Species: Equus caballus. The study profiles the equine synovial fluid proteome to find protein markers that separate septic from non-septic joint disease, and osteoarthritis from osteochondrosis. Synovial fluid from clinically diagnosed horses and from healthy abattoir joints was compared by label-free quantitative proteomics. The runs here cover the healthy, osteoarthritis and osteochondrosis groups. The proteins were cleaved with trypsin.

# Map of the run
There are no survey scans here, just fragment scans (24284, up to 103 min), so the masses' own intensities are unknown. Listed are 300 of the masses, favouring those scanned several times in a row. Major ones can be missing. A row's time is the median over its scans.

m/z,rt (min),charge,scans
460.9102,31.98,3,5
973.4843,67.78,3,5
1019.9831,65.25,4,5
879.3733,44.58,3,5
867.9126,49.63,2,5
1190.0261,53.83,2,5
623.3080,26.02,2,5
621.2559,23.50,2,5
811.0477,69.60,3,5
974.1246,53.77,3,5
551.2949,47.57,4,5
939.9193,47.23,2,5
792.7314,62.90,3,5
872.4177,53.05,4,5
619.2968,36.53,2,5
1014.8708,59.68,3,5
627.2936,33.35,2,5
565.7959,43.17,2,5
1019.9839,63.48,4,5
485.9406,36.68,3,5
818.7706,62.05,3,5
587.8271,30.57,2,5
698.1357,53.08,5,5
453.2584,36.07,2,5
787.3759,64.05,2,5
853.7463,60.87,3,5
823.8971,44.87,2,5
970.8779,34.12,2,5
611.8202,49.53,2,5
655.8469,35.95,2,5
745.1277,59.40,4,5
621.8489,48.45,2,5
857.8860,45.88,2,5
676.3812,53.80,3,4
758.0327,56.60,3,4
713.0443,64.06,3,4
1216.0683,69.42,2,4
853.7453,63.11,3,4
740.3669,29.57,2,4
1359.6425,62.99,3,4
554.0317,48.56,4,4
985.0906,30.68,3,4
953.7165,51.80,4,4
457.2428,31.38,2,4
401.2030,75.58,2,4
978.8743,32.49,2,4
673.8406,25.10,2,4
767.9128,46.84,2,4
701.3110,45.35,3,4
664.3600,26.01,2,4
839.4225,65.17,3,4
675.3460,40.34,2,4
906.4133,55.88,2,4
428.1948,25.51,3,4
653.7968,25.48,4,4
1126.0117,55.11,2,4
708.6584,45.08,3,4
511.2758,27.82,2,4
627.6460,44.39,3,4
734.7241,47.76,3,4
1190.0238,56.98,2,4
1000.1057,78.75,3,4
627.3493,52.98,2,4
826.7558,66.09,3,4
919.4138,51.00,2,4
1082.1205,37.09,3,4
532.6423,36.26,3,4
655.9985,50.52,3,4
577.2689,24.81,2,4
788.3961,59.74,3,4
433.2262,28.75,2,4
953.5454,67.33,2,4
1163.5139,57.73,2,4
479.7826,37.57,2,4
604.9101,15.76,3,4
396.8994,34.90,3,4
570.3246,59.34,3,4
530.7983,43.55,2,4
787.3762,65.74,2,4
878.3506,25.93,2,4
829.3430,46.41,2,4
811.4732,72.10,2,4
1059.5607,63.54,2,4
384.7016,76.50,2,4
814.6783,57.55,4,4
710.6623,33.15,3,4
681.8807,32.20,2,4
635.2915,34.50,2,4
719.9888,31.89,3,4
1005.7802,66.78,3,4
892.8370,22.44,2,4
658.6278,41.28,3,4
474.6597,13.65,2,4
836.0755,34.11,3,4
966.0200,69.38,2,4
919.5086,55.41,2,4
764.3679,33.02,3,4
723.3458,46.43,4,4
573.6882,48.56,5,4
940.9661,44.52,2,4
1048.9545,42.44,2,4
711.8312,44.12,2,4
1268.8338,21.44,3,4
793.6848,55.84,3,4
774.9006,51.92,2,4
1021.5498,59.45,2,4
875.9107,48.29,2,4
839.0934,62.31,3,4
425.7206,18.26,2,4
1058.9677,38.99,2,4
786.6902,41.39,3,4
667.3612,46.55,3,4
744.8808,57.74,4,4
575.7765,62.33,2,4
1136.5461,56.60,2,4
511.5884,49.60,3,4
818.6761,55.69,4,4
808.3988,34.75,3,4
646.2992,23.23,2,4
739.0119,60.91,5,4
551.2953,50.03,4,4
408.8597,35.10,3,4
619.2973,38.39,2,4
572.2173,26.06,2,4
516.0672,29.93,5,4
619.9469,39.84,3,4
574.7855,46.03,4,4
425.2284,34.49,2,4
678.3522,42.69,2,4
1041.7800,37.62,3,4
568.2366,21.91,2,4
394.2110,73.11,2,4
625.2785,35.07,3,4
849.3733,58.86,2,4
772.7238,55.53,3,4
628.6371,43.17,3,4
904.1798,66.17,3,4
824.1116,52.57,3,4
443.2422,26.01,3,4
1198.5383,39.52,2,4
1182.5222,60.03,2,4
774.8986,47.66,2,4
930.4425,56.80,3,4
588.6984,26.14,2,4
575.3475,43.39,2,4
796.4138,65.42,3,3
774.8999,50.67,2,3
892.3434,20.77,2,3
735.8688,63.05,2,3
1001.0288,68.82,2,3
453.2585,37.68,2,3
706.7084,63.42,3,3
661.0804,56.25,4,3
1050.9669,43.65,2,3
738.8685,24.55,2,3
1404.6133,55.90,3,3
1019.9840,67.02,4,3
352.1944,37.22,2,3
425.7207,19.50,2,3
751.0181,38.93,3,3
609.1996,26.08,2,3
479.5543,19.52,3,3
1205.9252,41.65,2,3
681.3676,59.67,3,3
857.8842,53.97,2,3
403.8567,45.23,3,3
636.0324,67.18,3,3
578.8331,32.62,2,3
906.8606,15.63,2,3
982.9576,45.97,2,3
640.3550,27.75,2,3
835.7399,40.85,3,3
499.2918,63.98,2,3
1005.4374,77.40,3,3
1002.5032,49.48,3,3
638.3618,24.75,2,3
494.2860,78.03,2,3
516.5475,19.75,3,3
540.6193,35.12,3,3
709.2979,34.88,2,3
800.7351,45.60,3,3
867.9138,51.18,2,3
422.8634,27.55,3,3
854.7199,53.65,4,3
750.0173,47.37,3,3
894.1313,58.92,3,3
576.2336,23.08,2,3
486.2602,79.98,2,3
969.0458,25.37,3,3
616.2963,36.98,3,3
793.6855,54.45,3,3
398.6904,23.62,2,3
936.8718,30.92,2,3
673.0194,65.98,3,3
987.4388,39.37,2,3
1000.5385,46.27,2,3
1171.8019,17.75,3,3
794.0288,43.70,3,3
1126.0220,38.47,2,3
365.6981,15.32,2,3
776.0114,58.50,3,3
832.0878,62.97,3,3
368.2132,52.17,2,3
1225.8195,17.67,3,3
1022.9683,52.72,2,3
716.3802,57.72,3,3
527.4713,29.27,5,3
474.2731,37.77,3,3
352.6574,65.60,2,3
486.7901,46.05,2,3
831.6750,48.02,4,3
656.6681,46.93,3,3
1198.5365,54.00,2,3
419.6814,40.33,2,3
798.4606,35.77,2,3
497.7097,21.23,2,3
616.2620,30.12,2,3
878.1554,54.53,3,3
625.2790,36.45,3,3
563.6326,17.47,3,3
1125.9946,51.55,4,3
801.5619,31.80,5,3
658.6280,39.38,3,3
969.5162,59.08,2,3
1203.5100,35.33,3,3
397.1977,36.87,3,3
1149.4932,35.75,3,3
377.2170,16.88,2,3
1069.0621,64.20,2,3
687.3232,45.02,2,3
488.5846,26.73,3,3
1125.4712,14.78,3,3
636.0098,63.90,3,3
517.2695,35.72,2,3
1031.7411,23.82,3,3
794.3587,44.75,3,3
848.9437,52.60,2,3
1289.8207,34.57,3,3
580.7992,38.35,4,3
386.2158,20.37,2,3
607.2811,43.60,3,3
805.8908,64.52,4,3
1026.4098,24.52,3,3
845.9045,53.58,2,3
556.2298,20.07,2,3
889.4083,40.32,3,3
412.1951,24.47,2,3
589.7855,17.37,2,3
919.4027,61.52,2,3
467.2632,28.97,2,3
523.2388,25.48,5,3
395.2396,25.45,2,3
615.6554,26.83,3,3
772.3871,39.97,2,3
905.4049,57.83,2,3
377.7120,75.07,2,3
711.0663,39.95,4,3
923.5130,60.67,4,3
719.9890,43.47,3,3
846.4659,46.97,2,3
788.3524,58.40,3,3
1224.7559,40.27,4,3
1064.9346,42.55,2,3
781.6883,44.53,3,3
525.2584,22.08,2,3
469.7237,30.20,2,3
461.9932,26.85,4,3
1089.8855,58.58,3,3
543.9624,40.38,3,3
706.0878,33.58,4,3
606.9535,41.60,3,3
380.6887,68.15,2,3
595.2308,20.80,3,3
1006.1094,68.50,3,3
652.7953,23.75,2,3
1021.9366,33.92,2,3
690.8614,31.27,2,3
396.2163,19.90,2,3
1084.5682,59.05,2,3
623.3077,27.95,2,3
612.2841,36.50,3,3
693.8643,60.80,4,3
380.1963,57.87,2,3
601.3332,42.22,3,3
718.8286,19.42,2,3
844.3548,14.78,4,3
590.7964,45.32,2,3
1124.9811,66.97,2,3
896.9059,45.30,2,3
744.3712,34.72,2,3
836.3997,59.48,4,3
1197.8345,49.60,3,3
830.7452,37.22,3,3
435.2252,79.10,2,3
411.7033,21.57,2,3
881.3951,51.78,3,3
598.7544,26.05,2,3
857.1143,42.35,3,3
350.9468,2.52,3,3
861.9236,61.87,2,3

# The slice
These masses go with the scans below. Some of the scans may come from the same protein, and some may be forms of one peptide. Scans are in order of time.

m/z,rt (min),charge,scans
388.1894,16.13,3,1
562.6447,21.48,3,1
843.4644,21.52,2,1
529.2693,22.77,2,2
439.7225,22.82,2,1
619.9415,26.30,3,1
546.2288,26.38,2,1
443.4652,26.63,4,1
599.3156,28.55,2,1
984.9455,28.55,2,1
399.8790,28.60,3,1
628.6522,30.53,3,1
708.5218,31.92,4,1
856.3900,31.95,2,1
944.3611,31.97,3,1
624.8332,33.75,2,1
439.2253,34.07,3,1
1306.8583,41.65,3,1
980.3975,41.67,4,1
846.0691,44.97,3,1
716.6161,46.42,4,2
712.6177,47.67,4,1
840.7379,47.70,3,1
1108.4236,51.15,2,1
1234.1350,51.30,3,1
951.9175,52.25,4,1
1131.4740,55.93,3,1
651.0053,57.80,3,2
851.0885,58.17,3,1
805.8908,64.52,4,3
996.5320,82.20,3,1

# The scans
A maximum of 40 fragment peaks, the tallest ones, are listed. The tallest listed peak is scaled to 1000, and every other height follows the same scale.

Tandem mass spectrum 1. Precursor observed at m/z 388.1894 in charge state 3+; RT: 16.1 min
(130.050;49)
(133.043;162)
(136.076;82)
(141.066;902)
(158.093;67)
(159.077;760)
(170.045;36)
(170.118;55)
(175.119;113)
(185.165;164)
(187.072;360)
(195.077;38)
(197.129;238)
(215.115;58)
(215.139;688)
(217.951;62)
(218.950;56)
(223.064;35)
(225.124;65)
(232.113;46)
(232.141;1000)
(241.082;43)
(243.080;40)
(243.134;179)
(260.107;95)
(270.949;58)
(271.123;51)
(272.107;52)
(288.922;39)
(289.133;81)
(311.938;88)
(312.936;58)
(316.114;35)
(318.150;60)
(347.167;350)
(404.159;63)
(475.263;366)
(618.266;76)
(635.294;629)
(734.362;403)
Peak annotations:
* 175.119 = y1
* 232.141 = y2
* 347.167 = y3
* 475.263 = y4
* 635.294 = y5
* 318.150 = y5 2+
* 734.362 = y6
* 187.072 = b2
* 316.114 = b3
* 158.093 = y1-NH3
* 215.115 = y2-NH3
* 618.266 = y5-NH3
* 159.077 = a2
* 215.139 = int EI-CO
* 225.124 = int EI-H2O
* 232.113 = int VC(+57.02)-CO
* 243.134 = int EI
* 260.107 = int VC(+57.02)
* 289.133 = int C(+57.02)K
* 404.159 = int C(+57.02)KD
* 133.043 = imm(C(cam))
Best match: GEEIVC(+57.02)KDGR
Probability: 99%
Protein: Complement factor H (CFH, F7E3H8)

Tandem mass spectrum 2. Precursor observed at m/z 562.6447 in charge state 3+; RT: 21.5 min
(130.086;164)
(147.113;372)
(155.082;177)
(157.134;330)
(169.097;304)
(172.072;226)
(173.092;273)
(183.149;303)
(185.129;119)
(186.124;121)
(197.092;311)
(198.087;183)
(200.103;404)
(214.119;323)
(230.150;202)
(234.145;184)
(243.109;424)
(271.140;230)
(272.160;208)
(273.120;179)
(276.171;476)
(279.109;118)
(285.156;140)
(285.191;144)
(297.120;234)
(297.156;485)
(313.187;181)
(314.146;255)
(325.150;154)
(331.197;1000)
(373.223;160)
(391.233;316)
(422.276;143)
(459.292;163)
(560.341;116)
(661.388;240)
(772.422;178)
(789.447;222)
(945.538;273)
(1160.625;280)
Peak annotations:
* 147.113 = y1
* 234.145 = y2
* 331.197 = y3
* 459.292 = y4
* 230.150 = y4 2+
* 560.341 = y5
* 661.388 = y6
* 789.447 = y7
* 945.538 = y9
* 1160.625 = y11
* 214.119 = b2
* 271.140 = b3
* 130.086 = y1-NH3
* 313.187 = y3-H2O
* 272.160 = y5-NH3 2+
* 772.422 = y7-NH3
* 197.092 = b2-NH3
* 325.150 = b4-NH3
* 186.124 = a2
* 157.134 = int AI-CO
* 172.072 = int NG
* 185.129 = int AI
* 200.103 = int GAA
* 243.109 = int NGA
* 273.120 = int SQG
* 285.156 = int QGV
* 314.146 = int NGAA
Best match: VNGAAISQGVQTTKPSK
Probability: 99%
Protein: Immmunoglobulin lambda light chain variable region (IGL, A0A0A1E6F3)

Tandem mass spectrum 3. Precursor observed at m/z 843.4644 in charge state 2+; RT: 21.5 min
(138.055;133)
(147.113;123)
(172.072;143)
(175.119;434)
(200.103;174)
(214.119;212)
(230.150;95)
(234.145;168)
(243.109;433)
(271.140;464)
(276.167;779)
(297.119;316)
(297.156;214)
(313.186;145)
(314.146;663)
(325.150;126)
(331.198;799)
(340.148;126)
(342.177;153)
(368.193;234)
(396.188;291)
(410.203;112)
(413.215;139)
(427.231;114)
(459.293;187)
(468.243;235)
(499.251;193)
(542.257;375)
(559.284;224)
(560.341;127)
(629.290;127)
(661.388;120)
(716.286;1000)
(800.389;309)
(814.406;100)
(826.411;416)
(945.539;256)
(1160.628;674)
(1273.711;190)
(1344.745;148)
Same neutral mass as scan 2, at another charge and at about the same time. Shared peaks include that scan's y1, y2, y3, y4, y5, y6, y9 and y11.
Peak annotations:
* 147.113 = y1
* 234.145 = y2
* 331.198 = y3
* 459.293 = y4
* 560.341 = y5
* 661.388 = y6
* 945.539 = y9
* 1160.628 = y11
* 1273.711 = y12
* 1344.745 = y13
* 214.119 = b2
* 271.140 = b3
* 342.177 = b4
* 413.215 = b5
* 313.186 = y3-H2O
* 325.150 = b4-NH3
* 396.188 = b5-NH3
* 200.103 = int GAA
* 243.109 = int NGA
* 314.146 = int NGAA
Best match: VNGAAISQGVQTTKPSK
Probability: 99%
Protein: Immmunoglobulin lambda light chain variable region (IGL, A0A0A1E6F3)

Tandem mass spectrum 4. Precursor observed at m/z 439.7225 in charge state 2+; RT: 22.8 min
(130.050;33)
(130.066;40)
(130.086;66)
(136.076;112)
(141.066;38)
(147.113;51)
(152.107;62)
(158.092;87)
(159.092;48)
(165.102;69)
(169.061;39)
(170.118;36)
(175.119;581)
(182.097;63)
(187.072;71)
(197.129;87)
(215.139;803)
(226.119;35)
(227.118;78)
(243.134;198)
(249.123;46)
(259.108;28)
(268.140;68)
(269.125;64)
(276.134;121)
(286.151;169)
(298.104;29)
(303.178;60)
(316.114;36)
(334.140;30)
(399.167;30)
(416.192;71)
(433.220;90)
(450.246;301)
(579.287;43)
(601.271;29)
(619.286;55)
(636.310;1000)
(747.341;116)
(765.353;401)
Peak annotations:
* 175.119 = y1
* 303.178 = y2
* 450.246 = y3
* 579.287 = y4
* 636.310 = y5
* 765.353 = y6
* 243.134 = b2
* 158.092 = y1-NH3
* 286.151 = y2-NH3
* 433.220 = y3-NH3
* 619.286 = y5-NH3
* 747.341 = y6-H2O
* 215.139 = a2
* 169.061 = int EG-H2O
* 187.072 = int EG
* 276.134 = int FQ
* 298.104 = int EGE-H2O
* 316.114 = int EGE
* 334.140 = int GEF
Best match: LEGEFQR
Probability: 99%
Protein: Extracellular matrix protein 1 (ECM1, F6QYS3)

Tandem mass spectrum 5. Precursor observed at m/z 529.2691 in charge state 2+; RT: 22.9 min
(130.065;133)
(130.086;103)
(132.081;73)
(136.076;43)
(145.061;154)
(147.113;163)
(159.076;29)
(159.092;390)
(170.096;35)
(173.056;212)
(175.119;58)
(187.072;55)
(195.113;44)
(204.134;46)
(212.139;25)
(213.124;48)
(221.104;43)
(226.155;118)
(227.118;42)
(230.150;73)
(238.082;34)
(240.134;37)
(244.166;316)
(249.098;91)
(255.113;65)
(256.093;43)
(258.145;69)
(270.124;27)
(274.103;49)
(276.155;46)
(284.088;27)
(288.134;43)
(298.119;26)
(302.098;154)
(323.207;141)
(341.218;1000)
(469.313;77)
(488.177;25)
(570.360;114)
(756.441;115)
Peak annotations:
* 147.113 = y1
* 244.166 = y2
* 341.218 = y3
* 469.313 = y4
* 570.360 = y5
* 756.441 = y6
* 173.056 = b2
* 302.098 = b3
* 488.177 = b4
* 130.086 = y1-NH3
* 226.155 = y2-H2O
* 323.207 = y3-H2O
* 284.088 = b3-H2O
* 145.061 = a2
* 274.103 = a3
* 159.076 = int GE-CO
* 187.072 = int GE
* 195.113 = int PP
* 212.139 = int TK-H2O
* 230.150 = int TK
* 270.124 = int WT-H2O
* 288.134 = int WT
* 159.092 = imm(W)
Best match: N(+0.98)GEWTKPPK
Probability: 98%
Protein: Complement factor H (CFH, F7E3H8)

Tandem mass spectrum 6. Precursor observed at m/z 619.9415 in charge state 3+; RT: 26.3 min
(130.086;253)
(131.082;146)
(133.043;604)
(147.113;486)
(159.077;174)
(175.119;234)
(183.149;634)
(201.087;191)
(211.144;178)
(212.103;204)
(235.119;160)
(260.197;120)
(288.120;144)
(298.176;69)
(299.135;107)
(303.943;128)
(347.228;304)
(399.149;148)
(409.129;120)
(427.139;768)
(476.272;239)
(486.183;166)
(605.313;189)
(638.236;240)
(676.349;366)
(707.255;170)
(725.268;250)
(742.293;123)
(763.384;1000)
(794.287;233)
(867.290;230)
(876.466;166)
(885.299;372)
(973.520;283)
Peak annotations:
* 147.113 = y1
* 260.197 = y2
* 347.228 = y3
* 476.272 = y4
* 605.313 = y5
* 676.349 = y6
* 763.384 = y7
* 876.466 = y8
* 973.520 = y9
* 427.139 = b3
* 638.236 = b5
* 725.268 = b6
* 885.299 = b7
* 130.086 = y1-NH3
* 409.129 = b3-H2O
* 707.255 = b6-H2O
* 867.290 = b7-H2O
* 133.043 = a1
* 399.149 = a3
* 131.082 = int SA-CO
* 159.077 = int SA
* 183.149 = int PL-CO
* 201.087 = int AE
* 211.144 = int PL
* 212.103 = int PN
* 235.119 = int HP
* 288.120 = int SAE
* 298.176 = int PLS
* 299.135 = int PNS
Best match: C(+57.02)EHPNSC(+57.02)PLSAEESIK
Probability: 99%
Protein: Integrin beta-like protein 1 (ITGBL1, A0A9L0SZM1)

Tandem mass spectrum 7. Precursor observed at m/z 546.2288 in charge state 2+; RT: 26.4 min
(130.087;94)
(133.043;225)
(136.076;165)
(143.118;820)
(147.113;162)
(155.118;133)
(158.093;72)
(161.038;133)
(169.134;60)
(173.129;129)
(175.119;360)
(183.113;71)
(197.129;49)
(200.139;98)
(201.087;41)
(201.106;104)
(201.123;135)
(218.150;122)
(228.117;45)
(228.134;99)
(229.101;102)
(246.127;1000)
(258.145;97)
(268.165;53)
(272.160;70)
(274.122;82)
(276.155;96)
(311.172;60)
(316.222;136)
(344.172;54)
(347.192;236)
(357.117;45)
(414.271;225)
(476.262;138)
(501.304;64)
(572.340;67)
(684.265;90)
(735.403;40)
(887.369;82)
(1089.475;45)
Peak annotations: nothing assigned
Best match: no peptide assigned

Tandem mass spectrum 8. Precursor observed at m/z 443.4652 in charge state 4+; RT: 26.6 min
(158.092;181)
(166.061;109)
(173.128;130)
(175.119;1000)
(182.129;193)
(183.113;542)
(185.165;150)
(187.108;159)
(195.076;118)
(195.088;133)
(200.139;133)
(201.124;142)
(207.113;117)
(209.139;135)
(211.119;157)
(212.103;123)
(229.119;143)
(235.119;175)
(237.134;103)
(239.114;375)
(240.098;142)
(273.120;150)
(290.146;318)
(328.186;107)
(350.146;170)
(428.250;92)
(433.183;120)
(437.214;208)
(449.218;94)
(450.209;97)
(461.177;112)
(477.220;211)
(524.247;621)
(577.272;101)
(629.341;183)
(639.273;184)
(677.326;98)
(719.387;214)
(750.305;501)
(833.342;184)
Peak annotations:
* 175.119 = y1
* 290.146 = y2
* 437.214 = y3
* 524.247 = y4
* 639.273 = y5
* 158.092 = y1-NH3
* 273.120 = y2-NH3
Best match: APVPTGEVYFADSFDR
Probability: 90%
Protein: Calnexin (CANX, F6SPH9)

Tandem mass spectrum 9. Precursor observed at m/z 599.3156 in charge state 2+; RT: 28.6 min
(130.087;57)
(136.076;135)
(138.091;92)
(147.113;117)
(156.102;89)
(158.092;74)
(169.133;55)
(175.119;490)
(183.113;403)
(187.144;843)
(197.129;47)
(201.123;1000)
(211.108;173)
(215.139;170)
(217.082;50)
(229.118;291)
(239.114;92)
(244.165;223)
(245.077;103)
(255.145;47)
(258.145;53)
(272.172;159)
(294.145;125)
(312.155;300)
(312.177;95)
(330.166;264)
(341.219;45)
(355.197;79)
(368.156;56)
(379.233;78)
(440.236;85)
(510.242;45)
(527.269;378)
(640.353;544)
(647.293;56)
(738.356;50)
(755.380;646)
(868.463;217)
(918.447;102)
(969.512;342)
Peak annotations:
* 175.119 = y1
* 312.177 = y2
* 440.236 = y3
* 527.269 = y4
* 640.353 = y5
* 755.380 = y6
* 868.463 = y7
* 969.512 = y8
* 229.118 = b2
* 330.166 = b3
* 158.092 = y1-NH3
* 510.242 = y4-NH3
* 738.356 = y6-NH3
* 211.108 = b2-H2O
* 312.155 = b3-H2O
* 201.123 = a2
* 187.144 = int TL-CO
* 197.129 = int TL-H2O
* 215.139 = int TL
Best match: EVTLDLSQHR
Probability: 99%
Protein: Sulfhydryl oxidase (QSOX1, A0A9L0S1K0)

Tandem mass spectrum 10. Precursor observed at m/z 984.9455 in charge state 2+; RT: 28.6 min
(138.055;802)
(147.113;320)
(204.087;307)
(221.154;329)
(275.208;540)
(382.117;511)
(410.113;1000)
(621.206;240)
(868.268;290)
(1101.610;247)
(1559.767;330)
Peak annotations:
* 147.113 = y1
* 275.208 = y2
* 1101.610 = y10
* 1559.767 = y14
* 410.113 = b3
* 621.206 = b5
* 868.268 = b7
* 382.117 = a3
Best match: C(+39.99)EHPNSC(+57.02)PLSAEESIKK
Probability: 40%
Close rivals: another sequence or form, 60%
Protein: Integrin beta-like protein 1 (ITGBL1, A0A9L0SZM1), if the peptide is right

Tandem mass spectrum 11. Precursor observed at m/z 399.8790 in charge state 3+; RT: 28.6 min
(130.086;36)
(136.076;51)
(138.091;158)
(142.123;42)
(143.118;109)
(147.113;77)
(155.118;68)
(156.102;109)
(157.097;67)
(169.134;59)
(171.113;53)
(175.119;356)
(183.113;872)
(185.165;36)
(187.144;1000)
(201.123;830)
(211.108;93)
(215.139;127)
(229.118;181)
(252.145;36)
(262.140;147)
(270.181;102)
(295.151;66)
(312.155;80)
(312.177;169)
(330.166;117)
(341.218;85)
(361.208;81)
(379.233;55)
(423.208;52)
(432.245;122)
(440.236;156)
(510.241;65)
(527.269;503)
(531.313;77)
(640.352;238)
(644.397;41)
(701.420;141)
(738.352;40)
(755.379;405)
Same neutral mass as scan 9, in a different charge state and at about the same time. Shared peaks include scan 9's b2, b3, y1, y2, y3, y4, y5 and y6.
Peak annotations:
* 175.119 = y1
* 312.177 = y2
* 440.236 = y3
* 527.269 = y4
* 640.352 = y5
* 755.379 = y6
* 229.118 = b2
* 330.166 = b3
* 295.151 = y2-NH3
* 423.208 = y3-NH3
* 510.241 = y4-NH3
* 738.352 = y6-NH3
* 211.108 = b2-H2O
* 312.155 = b3-H2O
* 201.123 = a2
* 187.144 = int TL-CO
* 215.139 = int TL
Best match: EVTLDLSQHR
Probability: 99%
Protein: Sulfhydryl oxidase (QSOX1, A0A9L0S1K0)
Probably mixed in: VGLVAVDK [z=2] - y1 147.113, b2 157.097, y2 262.140, b3 270.181, y3 361.208, y4 432.245, y5 531.313, y6 644.397, y7 701.420

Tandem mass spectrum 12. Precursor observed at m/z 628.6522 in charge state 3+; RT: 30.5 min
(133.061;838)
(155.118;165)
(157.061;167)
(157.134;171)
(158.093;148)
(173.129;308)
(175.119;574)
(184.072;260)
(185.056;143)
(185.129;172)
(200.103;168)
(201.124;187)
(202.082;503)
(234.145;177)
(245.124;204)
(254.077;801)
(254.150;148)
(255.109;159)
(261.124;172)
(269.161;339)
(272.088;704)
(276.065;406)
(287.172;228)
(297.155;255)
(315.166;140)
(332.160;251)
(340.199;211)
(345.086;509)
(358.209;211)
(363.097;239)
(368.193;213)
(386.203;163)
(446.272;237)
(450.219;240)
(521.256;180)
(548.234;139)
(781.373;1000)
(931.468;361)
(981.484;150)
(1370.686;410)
Peak annotations:
* 175.119 = y1
* 446.272 = y4
* 931.468 = y8
* 1370.686 = y12
* 202.082 = b3
* 315.166 = b4
* 386.203 = b5
* 158.093 = y1-NH3
* 245.124 = y2-NH3
* 358.209 = y3-NH3
* 184.072 = b3-H2O
* 297.155 = b4-H2O
* 368.193 = b5-H2O
* 287.172 = a4
Best match: GGSLAQPADRPQMEALSR
Probability: 90%
Protein: C-type lectin domain family 11 member A (CLEC11A, A0A9L0TE40)
Probably mixed in: DC(+57.02)SLPYASESK [z=2] - y2 234.145, b2 276.065, b3 363.097, y4 450.219, y5 521.256, y7 781.373, y9 981.484

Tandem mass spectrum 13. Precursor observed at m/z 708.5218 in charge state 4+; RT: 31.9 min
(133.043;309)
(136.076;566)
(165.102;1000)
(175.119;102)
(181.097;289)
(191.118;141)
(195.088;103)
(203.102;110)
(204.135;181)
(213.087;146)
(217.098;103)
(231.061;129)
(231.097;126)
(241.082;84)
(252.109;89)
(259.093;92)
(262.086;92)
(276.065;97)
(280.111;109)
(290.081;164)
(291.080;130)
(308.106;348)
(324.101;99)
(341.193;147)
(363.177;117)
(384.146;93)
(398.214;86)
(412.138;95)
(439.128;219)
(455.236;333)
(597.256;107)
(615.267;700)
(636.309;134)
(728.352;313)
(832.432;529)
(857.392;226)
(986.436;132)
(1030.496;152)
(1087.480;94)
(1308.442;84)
Peak annotations:
* 204.135 = y2
* 341.193 = y3
* 398.214 = y4
* 455.236 = y5
* 615.267 = y6
* 728.352 = y7
* 857.392 = y8
* 986.436 = y9
* 1087.480 = y10
* 308.106 = b2
* 280.111 = a2
* 252.109 = int GGH
* 412.138 = int C(+57.02)GGH
* 133.043 = imm(C(cam))
Best match: FC(+57.02)EC(+57.02)DDREC(+57.02)IDDETEEIC(+57.02)GGHGK
Probability: 90%
Protein: Integrin beta-like protein 1 (ITGBL1, A0A9L0SZM1)

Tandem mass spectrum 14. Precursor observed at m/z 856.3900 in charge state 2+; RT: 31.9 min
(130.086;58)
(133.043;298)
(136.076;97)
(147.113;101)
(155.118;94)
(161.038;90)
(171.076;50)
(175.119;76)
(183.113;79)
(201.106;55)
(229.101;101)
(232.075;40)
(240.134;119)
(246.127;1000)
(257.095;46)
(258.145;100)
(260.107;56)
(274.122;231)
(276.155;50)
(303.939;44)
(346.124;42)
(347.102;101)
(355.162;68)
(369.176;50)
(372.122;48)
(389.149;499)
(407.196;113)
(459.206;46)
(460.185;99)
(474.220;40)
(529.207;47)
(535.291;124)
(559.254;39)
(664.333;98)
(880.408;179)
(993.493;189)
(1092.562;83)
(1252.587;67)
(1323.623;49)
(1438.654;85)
Peak annotations:
* 147.113 = y1
* 276.155 = y2
* 407.196 = y3
* 535.291 = y4
* 664.333 = y5
* 880.408 = y7
* 993.493 = y8
* 1092.562 = y9
* 1252.587 = y10
* 1323.623 = y11
* 1438.654 = y12
* 274.122 = b2
* 389.149 = b3
* 460.185 = b4
* 130.086 = y1-NH3
* 258.145 = y2-H2O
* 133.043 = a1
* 246.127 = a2
* 232.075 = int AC(+57.02)
* 260.107 = int C(+57.02)V
* 346.124 = int SEE
* 347.102 = int DAC(+57.02)
* 459.206 = int ISEE
* 474.220 = int SEEK
Best match: C(+57.02)LDAC(+57.02)VISEEKMEK
Probability: 99%
Protein: Complement factor H (CFH, F7E3H8)

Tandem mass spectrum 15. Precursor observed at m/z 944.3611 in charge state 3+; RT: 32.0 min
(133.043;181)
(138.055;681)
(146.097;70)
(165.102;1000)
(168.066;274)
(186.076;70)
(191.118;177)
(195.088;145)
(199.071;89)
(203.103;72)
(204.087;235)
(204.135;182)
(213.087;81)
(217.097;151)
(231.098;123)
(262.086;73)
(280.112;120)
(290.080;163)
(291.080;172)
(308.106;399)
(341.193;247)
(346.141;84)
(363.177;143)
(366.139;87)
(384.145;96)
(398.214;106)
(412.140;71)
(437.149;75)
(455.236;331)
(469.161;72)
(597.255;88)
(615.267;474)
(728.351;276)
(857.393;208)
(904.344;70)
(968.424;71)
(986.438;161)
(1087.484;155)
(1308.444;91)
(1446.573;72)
Same neutral mass as scan 13, in a different charge state and at about the same time. Shared peaks include that scan's y3, y4, y5, y6, y7, y8, y9 and y10.
Peak annotations:
* 204.135 = y2
* 341.193 = y3
* 398.214 = y4
* 455.236 = y5
* 615.267 = y6
* 728.351 = y7
* 857.393 = y8
* 986.438 = y9
* 1087.484 = y10
* 1446.573 = y13
* 308.106 = b2
* 437.149 = b3
* 968.424 = y9-H2O
* 280.112 = a2
* 412.140 = int C(+57.02)GGH
* 133.043 = imm(C(cam))
Best match: FC(+57.02)EC(+57.02)DDREC(+57.02)IDDETEEIC(+57.02)GGHGK
Probability: 99%
Protein: Integrin beta-like protein 1 (ITGBL1, A0A9L0SZM1)

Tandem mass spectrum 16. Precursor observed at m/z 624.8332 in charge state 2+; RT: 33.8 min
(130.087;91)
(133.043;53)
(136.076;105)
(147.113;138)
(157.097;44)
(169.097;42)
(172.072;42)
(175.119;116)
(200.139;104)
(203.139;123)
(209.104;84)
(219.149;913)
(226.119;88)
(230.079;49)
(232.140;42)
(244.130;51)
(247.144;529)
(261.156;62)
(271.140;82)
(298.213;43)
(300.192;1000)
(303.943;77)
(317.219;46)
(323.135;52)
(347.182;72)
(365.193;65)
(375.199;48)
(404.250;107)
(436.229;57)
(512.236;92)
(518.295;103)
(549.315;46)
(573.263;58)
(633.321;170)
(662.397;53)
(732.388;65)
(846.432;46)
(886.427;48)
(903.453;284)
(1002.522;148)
Peak annotations:
* 147.113 = y1
* 317.219 = y3
* 404.250 = y4
* 518.295 = y5
* 633.321 = y6
* 732.388 = y7
* 846.432 = y8
* 903.453 = y9
* 1002.522 = y10
* 247.144 = b2
* 130.087 = y1-NH3
* 300.192 = y3-NH3
* 886.427 = y9-NH3
* 219.149 = a2
* 157.097 = int VG
* 172.072 = int GN
* 230.079 = int DN
* 271.140 = int VGN
Best match: VFVGNVDNSGLK
Probability: 99%
Protein: Milk fat globule EGF and factor V/VIII domain containing (MFGE8, F7B0S3)
Probably mixed in: NLHALILVNNK [z=2] - y2 261.156, b3 365.193, y3 375.199, b4 436.229, b5 549.315, b6 662.397

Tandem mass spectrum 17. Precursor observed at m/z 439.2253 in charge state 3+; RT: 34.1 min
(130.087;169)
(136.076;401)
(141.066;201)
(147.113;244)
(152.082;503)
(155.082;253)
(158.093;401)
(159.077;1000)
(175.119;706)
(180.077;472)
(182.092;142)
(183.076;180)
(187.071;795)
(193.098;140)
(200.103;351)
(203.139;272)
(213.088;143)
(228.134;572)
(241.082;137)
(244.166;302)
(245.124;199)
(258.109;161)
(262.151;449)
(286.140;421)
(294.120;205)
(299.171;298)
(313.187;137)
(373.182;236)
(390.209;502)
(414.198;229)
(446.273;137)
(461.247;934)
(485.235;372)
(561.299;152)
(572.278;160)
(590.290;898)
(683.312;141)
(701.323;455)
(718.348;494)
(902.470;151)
Peak annotations:
* 175.119 = y1
* 262.151 = y2
* 390.209 = y3
* 461.247 = y4
* 590.290 = y5
* 718.348 = y6
* 902.470 = y8
* 187.071 = b2
* 286.140 = b3
* 414.198 = b4
* 485.235 = b5
* 158.093 = y1-NH3
* 245.124 = y2-NH3
* 373.182 = y3-NH3
* 572.278 = y5-H2O
* 701.323 = y6-NH3
* 159.077 = a2
* 200.103 = int QA
* 228.134 = int VQ
* 258.109 = int QE
* 299.171 = int AVQ
* 313.187 = int QAL
Best match: DAVQALQEAQSR
Probability: 99%
Protein: C-type lectin domain family 11 member A (CLEC11A, A0A9L0TE40)

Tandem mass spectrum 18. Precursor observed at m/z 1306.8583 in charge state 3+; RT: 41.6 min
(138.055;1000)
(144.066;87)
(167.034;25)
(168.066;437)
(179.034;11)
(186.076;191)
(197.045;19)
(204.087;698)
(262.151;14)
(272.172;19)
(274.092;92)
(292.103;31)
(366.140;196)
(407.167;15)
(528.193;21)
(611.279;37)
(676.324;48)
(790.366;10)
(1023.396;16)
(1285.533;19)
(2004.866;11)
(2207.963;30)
Peak annotations:
* 262.151 = y2
* 611.279 = y5
* 1023.396 = y8
* 1285.533 = y10
* 138.055 = oxonium HexNAc fragment
* 144.066 = oxonium HexNAc fragment
* 168.066 = oxonium HexNAc-2H2O
* 186.076 = oxonium HexNAc-H2O
* 204.087 = oxonium HexNAc
* 274.092 = oxonium NeuAc-H2O
* 292.103 = oxonium NeuAc
* 366.140 = oxonium HexHexNAc
* 528.193 = oxonium Hex2HexNAc
* 2004.866 = Y0
* 2207.963 = Y1
Best match: LN(+1913.68)YTLDYVC(+57.02)HDGYESR
Probability: 90%
Protein: Complement factor H (CFH, F7E3H8)

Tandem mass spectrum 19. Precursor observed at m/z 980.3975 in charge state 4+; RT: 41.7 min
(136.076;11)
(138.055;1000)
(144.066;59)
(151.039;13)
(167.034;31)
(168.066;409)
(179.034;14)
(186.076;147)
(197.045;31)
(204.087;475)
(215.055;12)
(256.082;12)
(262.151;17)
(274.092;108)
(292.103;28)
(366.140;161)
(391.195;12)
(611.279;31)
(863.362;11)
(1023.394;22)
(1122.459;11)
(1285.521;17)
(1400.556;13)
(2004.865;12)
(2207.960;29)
Peak annotations:
* 262.151 = y2
* 611.279 = y5
* 863.362 = y7
* 1023.394 = y8
* 1122.459 = y9
* 1285.521 = y10
* 1400.556 = y11
* 391.195 = b3
* 138.055 = oxonium HexNAc fragment
* 144.066 = oxonium HexNAc fragment
* 168.066 = oxonium HexNAc-2H2O
* 186.076 = oxonium HexNAc-H2O
* 204.087 = oxonium HexNAc
* 274.092 = oxonium NeuAc-H2O
* 292.103 = oxonium NeuAc
* 366.140 = oxonium HexHexNAc
* 2004.865 = Y0
* 2207.960 = Y1
* 136.076 = imm(Y)
Best match: LN(+1913.68)YTLDYVC(+57.02)HDGYESR
Probability: 90%
Protein: Complement factor H (CFH, F7E3H8)

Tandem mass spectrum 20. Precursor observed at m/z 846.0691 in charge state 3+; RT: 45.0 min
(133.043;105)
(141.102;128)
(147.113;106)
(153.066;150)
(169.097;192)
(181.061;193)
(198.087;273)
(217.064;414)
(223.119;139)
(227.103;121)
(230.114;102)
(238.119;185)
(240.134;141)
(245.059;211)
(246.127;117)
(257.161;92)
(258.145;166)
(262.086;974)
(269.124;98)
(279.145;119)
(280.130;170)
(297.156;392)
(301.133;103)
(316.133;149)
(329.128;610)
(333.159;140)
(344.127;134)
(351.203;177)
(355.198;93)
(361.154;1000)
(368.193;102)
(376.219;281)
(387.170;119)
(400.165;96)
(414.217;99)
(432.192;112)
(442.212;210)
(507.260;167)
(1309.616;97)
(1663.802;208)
Peak annotations:
* 147.113 = y1
* 376.219 = y3
* 507.260 = y4
* 1309.616 = y11
* 1663.802 = y14
* 262.086 = b2
* 361.154 = b3
* 432.192 = b4
* 257.161 = y2-H2O
* 258.145 = y2-NH3
* 198.087 = b2-CH4SO
* 245.059 = b2-NH3
* 297.156 = b3-CH4SO
* 344.127 = b3-NH3
* 368.193 = b4-CH4SO
* 333.159 = a3
* 141.102 = int AP-CO
* 169.097 = int AP
* 227.103 = int PE
* 230.114 = int TQ
* 240.134 = int APA
* 329.128 = int PAC(+57.02)
* 355.198 = int PEK
* 400.165 = int APAC(+57.02)
* 442.212 = int PAC(+57.02)L
* 133.043 = imm(C(cam))
Best match: M(+15.99)NVAPAC(+57.02)LPEKDWAESTLMTQK
Probability: 90%
Protein: Coagulation factor X (F10, F6TDH5)

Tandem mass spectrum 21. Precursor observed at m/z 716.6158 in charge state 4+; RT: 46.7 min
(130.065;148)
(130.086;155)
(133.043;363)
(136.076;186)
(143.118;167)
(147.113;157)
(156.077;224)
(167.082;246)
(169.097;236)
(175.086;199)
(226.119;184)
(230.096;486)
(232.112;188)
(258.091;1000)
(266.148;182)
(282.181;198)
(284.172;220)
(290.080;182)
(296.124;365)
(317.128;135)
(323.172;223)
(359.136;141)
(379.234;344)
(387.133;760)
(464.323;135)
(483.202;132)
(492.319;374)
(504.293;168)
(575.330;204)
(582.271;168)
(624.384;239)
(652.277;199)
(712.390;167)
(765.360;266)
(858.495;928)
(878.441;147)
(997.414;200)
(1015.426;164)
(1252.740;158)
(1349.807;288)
Peak annotations:
* 147.113 = y1
* 284.172 = y2
* 624.384 = y6
* 858.495 = y8
* 1349.807 = y13
* 1015.426 = b9
* 130.086 = y1-NH3
* 359.136 = b3-H2O
* 997.414 = b9-H2O
* 175.086 = a1
* 266.148 = int PPA
* 282.181 = int PAL
* 317.128 = int C(+57.02)VG
* 323.172 = int PPQ
* 379.234 = int PPAL
* 387.133 = int PC(+57.02)E
* 483.202 = int PPQC(+57.02)
* 492.319 = int PPALI
* 504.293 = int PHGVL
* 575.330 = int PHGVLA
* 582.271 = int PPQC(+57.02)V
* 652.277 = int PC(+57.02)EPPA
* 133.043 = imm(C(cam))
Best match: W(+15.99)SSPPQC(+57.02)VGIPC(+57.02)EPPALIPHGVLAHK
Probability: 35%
Close rivals: another sequence or form, 65%
Protein: Complement factor H (CFH, F7E3H8), if the peptide is right

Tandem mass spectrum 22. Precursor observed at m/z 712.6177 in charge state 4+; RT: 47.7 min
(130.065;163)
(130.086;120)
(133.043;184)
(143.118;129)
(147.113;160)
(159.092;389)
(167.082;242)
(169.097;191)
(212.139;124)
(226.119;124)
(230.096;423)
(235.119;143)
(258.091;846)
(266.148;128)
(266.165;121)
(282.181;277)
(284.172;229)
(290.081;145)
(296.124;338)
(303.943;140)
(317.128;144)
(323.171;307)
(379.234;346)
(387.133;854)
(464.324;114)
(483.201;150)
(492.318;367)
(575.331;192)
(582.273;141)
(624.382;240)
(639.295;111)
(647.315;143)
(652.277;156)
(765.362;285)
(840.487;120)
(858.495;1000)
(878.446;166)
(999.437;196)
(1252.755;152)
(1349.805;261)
Peak annotations:
* 147.113 = y1
* 284.172 = y2
* 624.382 = y6
* 858.495 = y8
* 1252.755 = y12
* 1349.805 = y13
* 999.437 = b9
* 130.086 = y1-NH3
* 266.148 = int PPA
* 282.181 = int PAL
* 317.128 = int C(+57.02)VG
* 323.171 = int PPQ
* 379.234 = int PPAL
* 387.133 = int PC(+57.02)E
* 483.201 = int PPQC(+57.02)
* 492.318 = int PPALI
* 575.331 = int PHGVLA
* 582.273 = int PPQC(+57.02)V
* 639.295 = int PPQC(+57.02)VG
* 652.277 = int PC(+57.02)EPPA
* 133.043 = imm(C(cam))
* 159.092 = imm(W)
Best match: WSSPPQC(+57.02)VGIPC(+57.02)EPPALIPHGVLAHK
Probability: 90%
Protein: Complement factor H (CFH, F7E3H8)

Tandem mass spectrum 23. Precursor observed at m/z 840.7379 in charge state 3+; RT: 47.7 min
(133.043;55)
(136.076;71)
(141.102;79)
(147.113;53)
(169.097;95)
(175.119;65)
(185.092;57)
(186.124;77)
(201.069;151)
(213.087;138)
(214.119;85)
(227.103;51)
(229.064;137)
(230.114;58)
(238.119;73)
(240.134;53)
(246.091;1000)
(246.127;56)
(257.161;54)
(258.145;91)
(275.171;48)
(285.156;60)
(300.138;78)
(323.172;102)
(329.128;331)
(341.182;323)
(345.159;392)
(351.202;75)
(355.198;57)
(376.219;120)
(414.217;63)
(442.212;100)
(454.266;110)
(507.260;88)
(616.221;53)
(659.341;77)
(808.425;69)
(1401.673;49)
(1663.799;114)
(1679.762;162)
Against scan 20, this peptide measures about 15.99 Da lighter. Shared peaks include scan 20's y1, y3, y4 and y14. Moved by the same mass: that scan's b2 to 246.091, b3 to 345.159.
Peak annotations:
* 147.113 = y1
* 275.171 = y2
* 376.219 = y3
* 507.260 = y4
* 808.425 = y7
* 1663.799 = y14
* 246.091 = b2
* 345.159 = b3
* 257.161 = y2-H2O
* 258.145 = y2-NH3
* 229.064 = b2-NH3
* 141.102 = int AP-CO
* 169.097 = int AP
* 186.124 = int NV-CO
* 214.119 = int NV
* 227.103 = int PE
* 230.114 = int TQ
* 240.134 = int APA
* 285.156 = int NVA
* 329.128 = int PAC(+57.02)
* 355.198 = int PEK
* 442.212 = int PAC(+57.02)L
* 133.043 = imm(C(cam))
Best match: MNVAPAC(+57.02)LPEKDWAESTLMTQK
Probability: 90%
Protein: Coagulation factor X (F10, F6TDH5)

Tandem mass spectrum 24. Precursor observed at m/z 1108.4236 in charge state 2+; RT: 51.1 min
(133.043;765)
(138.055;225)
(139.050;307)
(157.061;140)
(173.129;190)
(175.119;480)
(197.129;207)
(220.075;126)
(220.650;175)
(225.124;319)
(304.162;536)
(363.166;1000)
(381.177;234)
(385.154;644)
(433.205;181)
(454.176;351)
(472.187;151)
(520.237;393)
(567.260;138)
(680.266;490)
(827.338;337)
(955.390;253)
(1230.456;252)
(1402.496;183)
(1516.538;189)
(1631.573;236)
Peak annotations:
* 175.119 = y1
* 304.162 = y2
* 433.205 = y3
* 520.237 = y4
* 680.266 = y5
* 827.338 = y6
* 955.390 = y7
* 1230.456 = y9
* 1402.496 = y11
* 1516.538 = y12
* 1631.573 = y13
* 225.124 = b2
* 385.154 = b3
* 472.187 = b4
* 454.176 = b4-H2O
* 567.260 = b5-H2O
* 197.129 = a2
* 133.043 = imm(C(cam))
Best match: (-17.03)-QLC(+57.02)SLDNGDC(+57.02)DQFC(+57.02)SEER
Probability: 99%
Protein: Coagulation factor X (F10, F6TDH5)

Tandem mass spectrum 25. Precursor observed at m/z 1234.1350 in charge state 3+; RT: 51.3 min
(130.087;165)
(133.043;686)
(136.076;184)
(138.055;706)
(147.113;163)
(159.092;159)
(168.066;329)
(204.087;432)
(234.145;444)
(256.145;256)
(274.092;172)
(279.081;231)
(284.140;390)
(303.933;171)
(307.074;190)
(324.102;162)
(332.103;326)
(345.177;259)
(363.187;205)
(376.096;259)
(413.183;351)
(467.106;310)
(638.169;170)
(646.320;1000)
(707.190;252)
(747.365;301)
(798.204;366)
Peak annotations:
* 147.113 = y1
* 234.145 = y2
* 363.187 = y3
* 646.320 = y5
* 747.365 = y6
* 307.074 = b2
* 467.106 = b3
* 638.169 = b5
* 798.204 = b6
* 130.087 = y1-NH3
* 345.177 = y3-H2O
* 279.081 = a2
* 256.145 = int PW-CO
* 284.140 = int PW
* 324.102 = int YC(+57.02)
* 332.103 = int C(+57.02)GN
* 413.183 = int PWE
* 133.043 = imm(C(cam))
* 136.076 = imm(Y)
* 159.092 = imm(W)
Best match: C(+39.99)YC(+57.02)GNC(+57.02)YC(+57.02)EAGWHGDKC(+57.02)EFQC(+57.02)DITPWESK
Probability: 40%
Close rivals: another sequence or form, 60%
Protein: Integrin beta-like protein 1 (ITGBL1, A0A9L0SZM1), if the peptide is right

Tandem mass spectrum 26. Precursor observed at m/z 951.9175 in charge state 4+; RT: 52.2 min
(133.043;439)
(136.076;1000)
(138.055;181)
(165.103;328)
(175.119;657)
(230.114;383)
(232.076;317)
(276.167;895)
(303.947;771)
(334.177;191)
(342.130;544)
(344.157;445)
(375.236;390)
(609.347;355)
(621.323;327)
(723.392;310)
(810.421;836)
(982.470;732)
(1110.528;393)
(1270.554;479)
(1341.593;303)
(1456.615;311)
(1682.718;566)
Peak annotations:
* 175.119 = y1
* 276.167 = y2
* 375.236 = y3
* 609.347 = y5
* 723.392 = y7
* 810.421 = y8
* 982.470 = y10
* 1110.528 = y11
* 1270.554 = y12
* 1341.593 = y13
* 1456.615 = y14
* 1682.718 = y16
* 621.323 = b6
* 230.114 = int TQ
* 232.076 = int C(+57.02)A
* 334.177 = int SFV
* 342.130 = int PED
* 344.157 = int TQN
* 133.043 = imm(C(cam))
* 136.076 = imm(Y)
Best match: LSSSFVITQNMFC(+57.02)AGYDSNPEDAC(+57.02)QGDSGGPHVTR
Probability: 90%
Protein: Coagulation factor X (F10, F6TDH5)

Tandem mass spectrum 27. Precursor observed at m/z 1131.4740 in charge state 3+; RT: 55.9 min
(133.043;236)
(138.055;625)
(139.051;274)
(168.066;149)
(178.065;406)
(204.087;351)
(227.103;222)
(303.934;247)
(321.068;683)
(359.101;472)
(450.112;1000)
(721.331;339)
Peak annotations:
* 721.331 = y6
* 321.068 = b2
* 450.112 = b3
* 133.043 = a1
* 227.103 = int PE
Best match: C(+57.02)C(+57.02)ELPFPEQAC(+57.02)C(+57.02)AEEEKSAFIDELC(+57.02)GSR
Probability: 60%
Close rivals: another sequence or form, 40%
Protein: Extracellular matrix protein 1 (ECM1, F6QYS3), if the peptide is right

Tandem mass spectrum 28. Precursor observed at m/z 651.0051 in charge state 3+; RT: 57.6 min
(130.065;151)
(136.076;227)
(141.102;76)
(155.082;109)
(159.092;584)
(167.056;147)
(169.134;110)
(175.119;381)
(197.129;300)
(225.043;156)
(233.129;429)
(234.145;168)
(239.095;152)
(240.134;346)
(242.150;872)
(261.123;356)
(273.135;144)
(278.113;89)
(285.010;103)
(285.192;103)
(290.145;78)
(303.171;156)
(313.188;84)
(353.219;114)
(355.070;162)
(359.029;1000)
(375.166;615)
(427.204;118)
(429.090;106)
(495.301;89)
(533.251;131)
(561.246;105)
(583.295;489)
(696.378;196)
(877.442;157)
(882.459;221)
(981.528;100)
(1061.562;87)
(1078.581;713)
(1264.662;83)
Peak annotations:
* 175.119 = y1
* 290.145 = y2
* 427.204 = y3
* 583.295 = y5
* 696.378 = y6
* 882.459 = y7
* 981.528 = y8
* 1078.581 = y9
* 1264.662 = y10
* 242.150 = b3
* 313.188 = b4
* 1061.562 = y9-NH3
* 285.192 = a4
* 169.134 = int PV-CO
* 197.129 = int PV
* 233.129 = int PY-CO
* 261.123 = int PY
* 278.113 = int YN
* 353.219 = int ALAP
* 375.166 = int PYN
* 561.246 = int PYNW
* 136.076 = imm(Y)
* 159.092 = imm(W)
Best match: GALAPYNWPVWLGVHDR
Probability: 99%
Protein: C-type lectin domain family 11 member A (CLEC11A, A0A9L0TE40)

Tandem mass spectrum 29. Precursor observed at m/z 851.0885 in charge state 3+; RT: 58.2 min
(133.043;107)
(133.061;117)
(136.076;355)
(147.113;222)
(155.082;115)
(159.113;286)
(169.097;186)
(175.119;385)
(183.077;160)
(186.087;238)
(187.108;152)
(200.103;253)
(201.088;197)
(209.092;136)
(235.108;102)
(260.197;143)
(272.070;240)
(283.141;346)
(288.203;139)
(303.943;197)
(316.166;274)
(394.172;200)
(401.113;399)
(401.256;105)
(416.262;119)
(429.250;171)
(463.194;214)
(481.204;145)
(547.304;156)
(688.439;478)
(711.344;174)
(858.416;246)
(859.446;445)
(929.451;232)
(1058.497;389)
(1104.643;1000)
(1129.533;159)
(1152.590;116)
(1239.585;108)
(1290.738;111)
Peak annotations:
* 147.113 = y1
* 260.197 = y2
* 688.439 = y6
* 1152.590 = y10
* 711.344 = b5
* 858.416 = b6
* 929.451 = b7
* 1058.497 = b8
* 1129.533 = b9
* 1239.585 = b10-H2O
* 316.166 = int PAF
* 429.250 = int PAFI
* 136.076 = imm(Y)
Best match: VREYYFAEAQAADFSDPAFILK
Probability: 90%
Protein: Serpin family D member 1 (SERPIND1, F7BM31)

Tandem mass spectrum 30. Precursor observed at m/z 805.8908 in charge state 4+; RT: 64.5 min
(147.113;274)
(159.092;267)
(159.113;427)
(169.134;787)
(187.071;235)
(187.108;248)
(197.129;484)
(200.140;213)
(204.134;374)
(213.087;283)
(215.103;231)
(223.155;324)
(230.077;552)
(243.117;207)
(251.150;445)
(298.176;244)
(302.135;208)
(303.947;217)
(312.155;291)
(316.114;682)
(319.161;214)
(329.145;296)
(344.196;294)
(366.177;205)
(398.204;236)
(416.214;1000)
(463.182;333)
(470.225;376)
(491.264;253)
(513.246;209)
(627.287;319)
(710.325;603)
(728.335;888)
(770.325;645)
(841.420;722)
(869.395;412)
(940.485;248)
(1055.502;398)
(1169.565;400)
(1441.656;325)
Peak annotations:
* 147.113 = y1
* 204.134 = y2
* 319.161 = y3
* 416.214 = y4
* 770.325 = y7
* 869.395 = y8
* 1441.656 = y13
* 251.150 = b2
* 366.177 = b3
* 513.246 = b4
* 627.287 = b5
* 728.335 = b6
* 841.420 = b7
* 940.485 = b8
* 1169.565 = b10
* 187.108 = y2-NH3
* 302.135 = y3-NH3
* 398.204 = y4-H2O
* 710.325 = b6-H2O
* 223.155 = a2
* 169.134 = int PV-CO
* 197.129 = int PV
* 213.087 = int DP
* 215.103 = int VD
* 230.077 = int DN
* 298.176 = int PVT
* 312.155 = int VDP
* 329.145 = int VDN
* 470.225 = int PVTGD
* 159.092 = imm(W)
Best match: HLDFNTLVDNISVDPVTGDLWVGC(+57.02)HPN(+0.98)GK
Probability: 98%
Protein: Paraoxonase (PON1, A0A9L0T0M3)

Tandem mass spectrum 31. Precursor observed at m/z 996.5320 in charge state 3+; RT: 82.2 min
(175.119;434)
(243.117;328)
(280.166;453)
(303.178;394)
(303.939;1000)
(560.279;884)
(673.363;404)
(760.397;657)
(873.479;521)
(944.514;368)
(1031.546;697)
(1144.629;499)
Peak annotations:
* 175.119 = y1
* 303.178 = y2
* 560.279 = y5
* 673.363 = y6
* 760.397 = y7
* 873.479 = y8
* 944.514 = y9
* 1031.546 = y10
* 1144.629 = y11
Best match: SSM(+15.99)SPTANVLLSPLSVATALSALSLGAEQR
Probability: 90%
Protein: Serpin family F member 1 (SERPINF1, A0A9L0TIY3)

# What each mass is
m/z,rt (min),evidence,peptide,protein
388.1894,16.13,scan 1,GEEIVC(+57.02)KDGR,CFH
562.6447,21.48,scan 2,VNGAAISQGVQTTKPSK,IGL
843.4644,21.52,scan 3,VNGAAISQGVQTTKPSK,IGL
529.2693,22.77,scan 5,N(+0.98)GEWTKPPK,CFH
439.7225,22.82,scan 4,LEGEFQR,ECM1
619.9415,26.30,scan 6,C(+57.02)EHPNSC(+57.02)PLSAEESIK,ITGBL1
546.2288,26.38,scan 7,not assigned,-
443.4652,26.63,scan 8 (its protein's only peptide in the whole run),APVPTGEVYFADSFDR,CANX (rests on one peptide)
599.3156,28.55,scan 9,EVTLDLSQHR,QSOX1
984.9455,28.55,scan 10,C(+39.99)EHPNSC(+57.02)PLSAEESIKK (only a guess),"ITGBL1, if the peptide is right"
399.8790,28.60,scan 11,EVTLDLSQHR,QSOX1
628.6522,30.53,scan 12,GGSLAQPADRPQMEALSR,CLEC11A
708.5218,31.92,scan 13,FC(+57.02)EC(+57.02)DDREC(+57.02)IDDETEEIC(+57.02)GGHGK,ITGBL1
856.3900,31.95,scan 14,C(+57.02)LDAC(+57.02)VISEEKMEK,CFH
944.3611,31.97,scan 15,FC(+57.02)EC(+57.02)DDREC(+57.02)IDDETEEIC(+57.02)GGHGK,ITGBL1
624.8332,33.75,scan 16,VFVGNVDNSGLK,MFGE8
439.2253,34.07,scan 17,DAVQALQEAQSR,CLEC11A
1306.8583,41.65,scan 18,LN(+1913.68)YTLDYVC(+57.02)HDGYESR,CFH
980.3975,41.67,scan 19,LN(+1913.68)YTLDYVC(+57.02)HDGYESR,CFH
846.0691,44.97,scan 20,M(+15.99)NVAPAC(+57.02)LPEKDWAESTLMTQK,F10
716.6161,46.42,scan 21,W(+15.99)SSPPQC(+57.02)VGIPC(+57.02)EPPALIPHGVLAHK (only a guess),"CFH, if the peptide is right"
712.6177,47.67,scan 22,WSSPPQC(+57.02)VGIPC(+57.02)EPPALIPHGVLAHK,CFH
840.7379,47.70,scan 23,MNVAPAC(+57.02)LPEKDWAESTLMTQK,F10
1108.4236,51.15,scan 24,(-17.03)-QLC(+57.02)SLDNGDC(+57.02)DQFC(+57.02)SEER,F10
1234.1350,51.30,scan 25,C(+39.99)YC(+57.02)GNC(+57.02)YC(+57.02)EAGWHGDKC(+57.02)EFQC(+57.02)DITPWESK (only a guess),"ITGBL1, if the peptide is right"
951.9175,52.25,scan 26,LSSSFVITQNMFC(+57.02)AGYDSNPEDAC(+57.02)QGDSGGPHVTR,F10
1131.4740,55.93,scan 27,C(+57.02)C(+57.02)ELPFPEQAC(+57.02)C(+57.02)AEEEKSAFIDELC(+57.02)GSR (uncertain),"ECM1, if the peptide is right"
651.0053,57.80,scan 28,GALAPYNWPVWLGVHDR,CLEC11A
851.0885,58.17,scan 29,VREYYFAEAQAADFSDPAFILK,SERPIND1
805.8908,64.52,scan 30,HLDFNTLVDNISVDPVTGDLWVGC(+57.02)HPN(+0.98)GK,PON1
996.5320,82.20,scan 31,SSM(+15.99)SPTANVLLSPLSVATALSALSLGAEQR,SERPINF1

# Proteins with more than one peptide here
- Scans 1, 5, 14, 18, 19 and 22: 5 peptides of Complement factor H (CFH, F7E3H8). These scans cover residues 536-551, 854-863, 934-959 and 1109-1131 of its 1192 residues. Scan 21 may belong here too.
- Scans 6, 13 and 15: 2 peptides of Integrin beta-like protein 1 (ITGBL1, A0A9L0SZM1). These scans cover residues 177-199 and 310-325 of its 494 residues. Scans 10 and 25 may belong here too.
- Scans 12, 17 and 28: 3 peptides of C-type lectin domain family 11 member A (CLEC11A, A0A9L0TE40). These scans cover residues 187-198, 240-257 and 261-277 of its 355 residues.
- Scans 20, 23, 24 and 26: 3 peptides of Coagulation factor X (F10, F6TDH5). These scans cover residues 127-144, 337-358 and 393-427 of its 485 residues.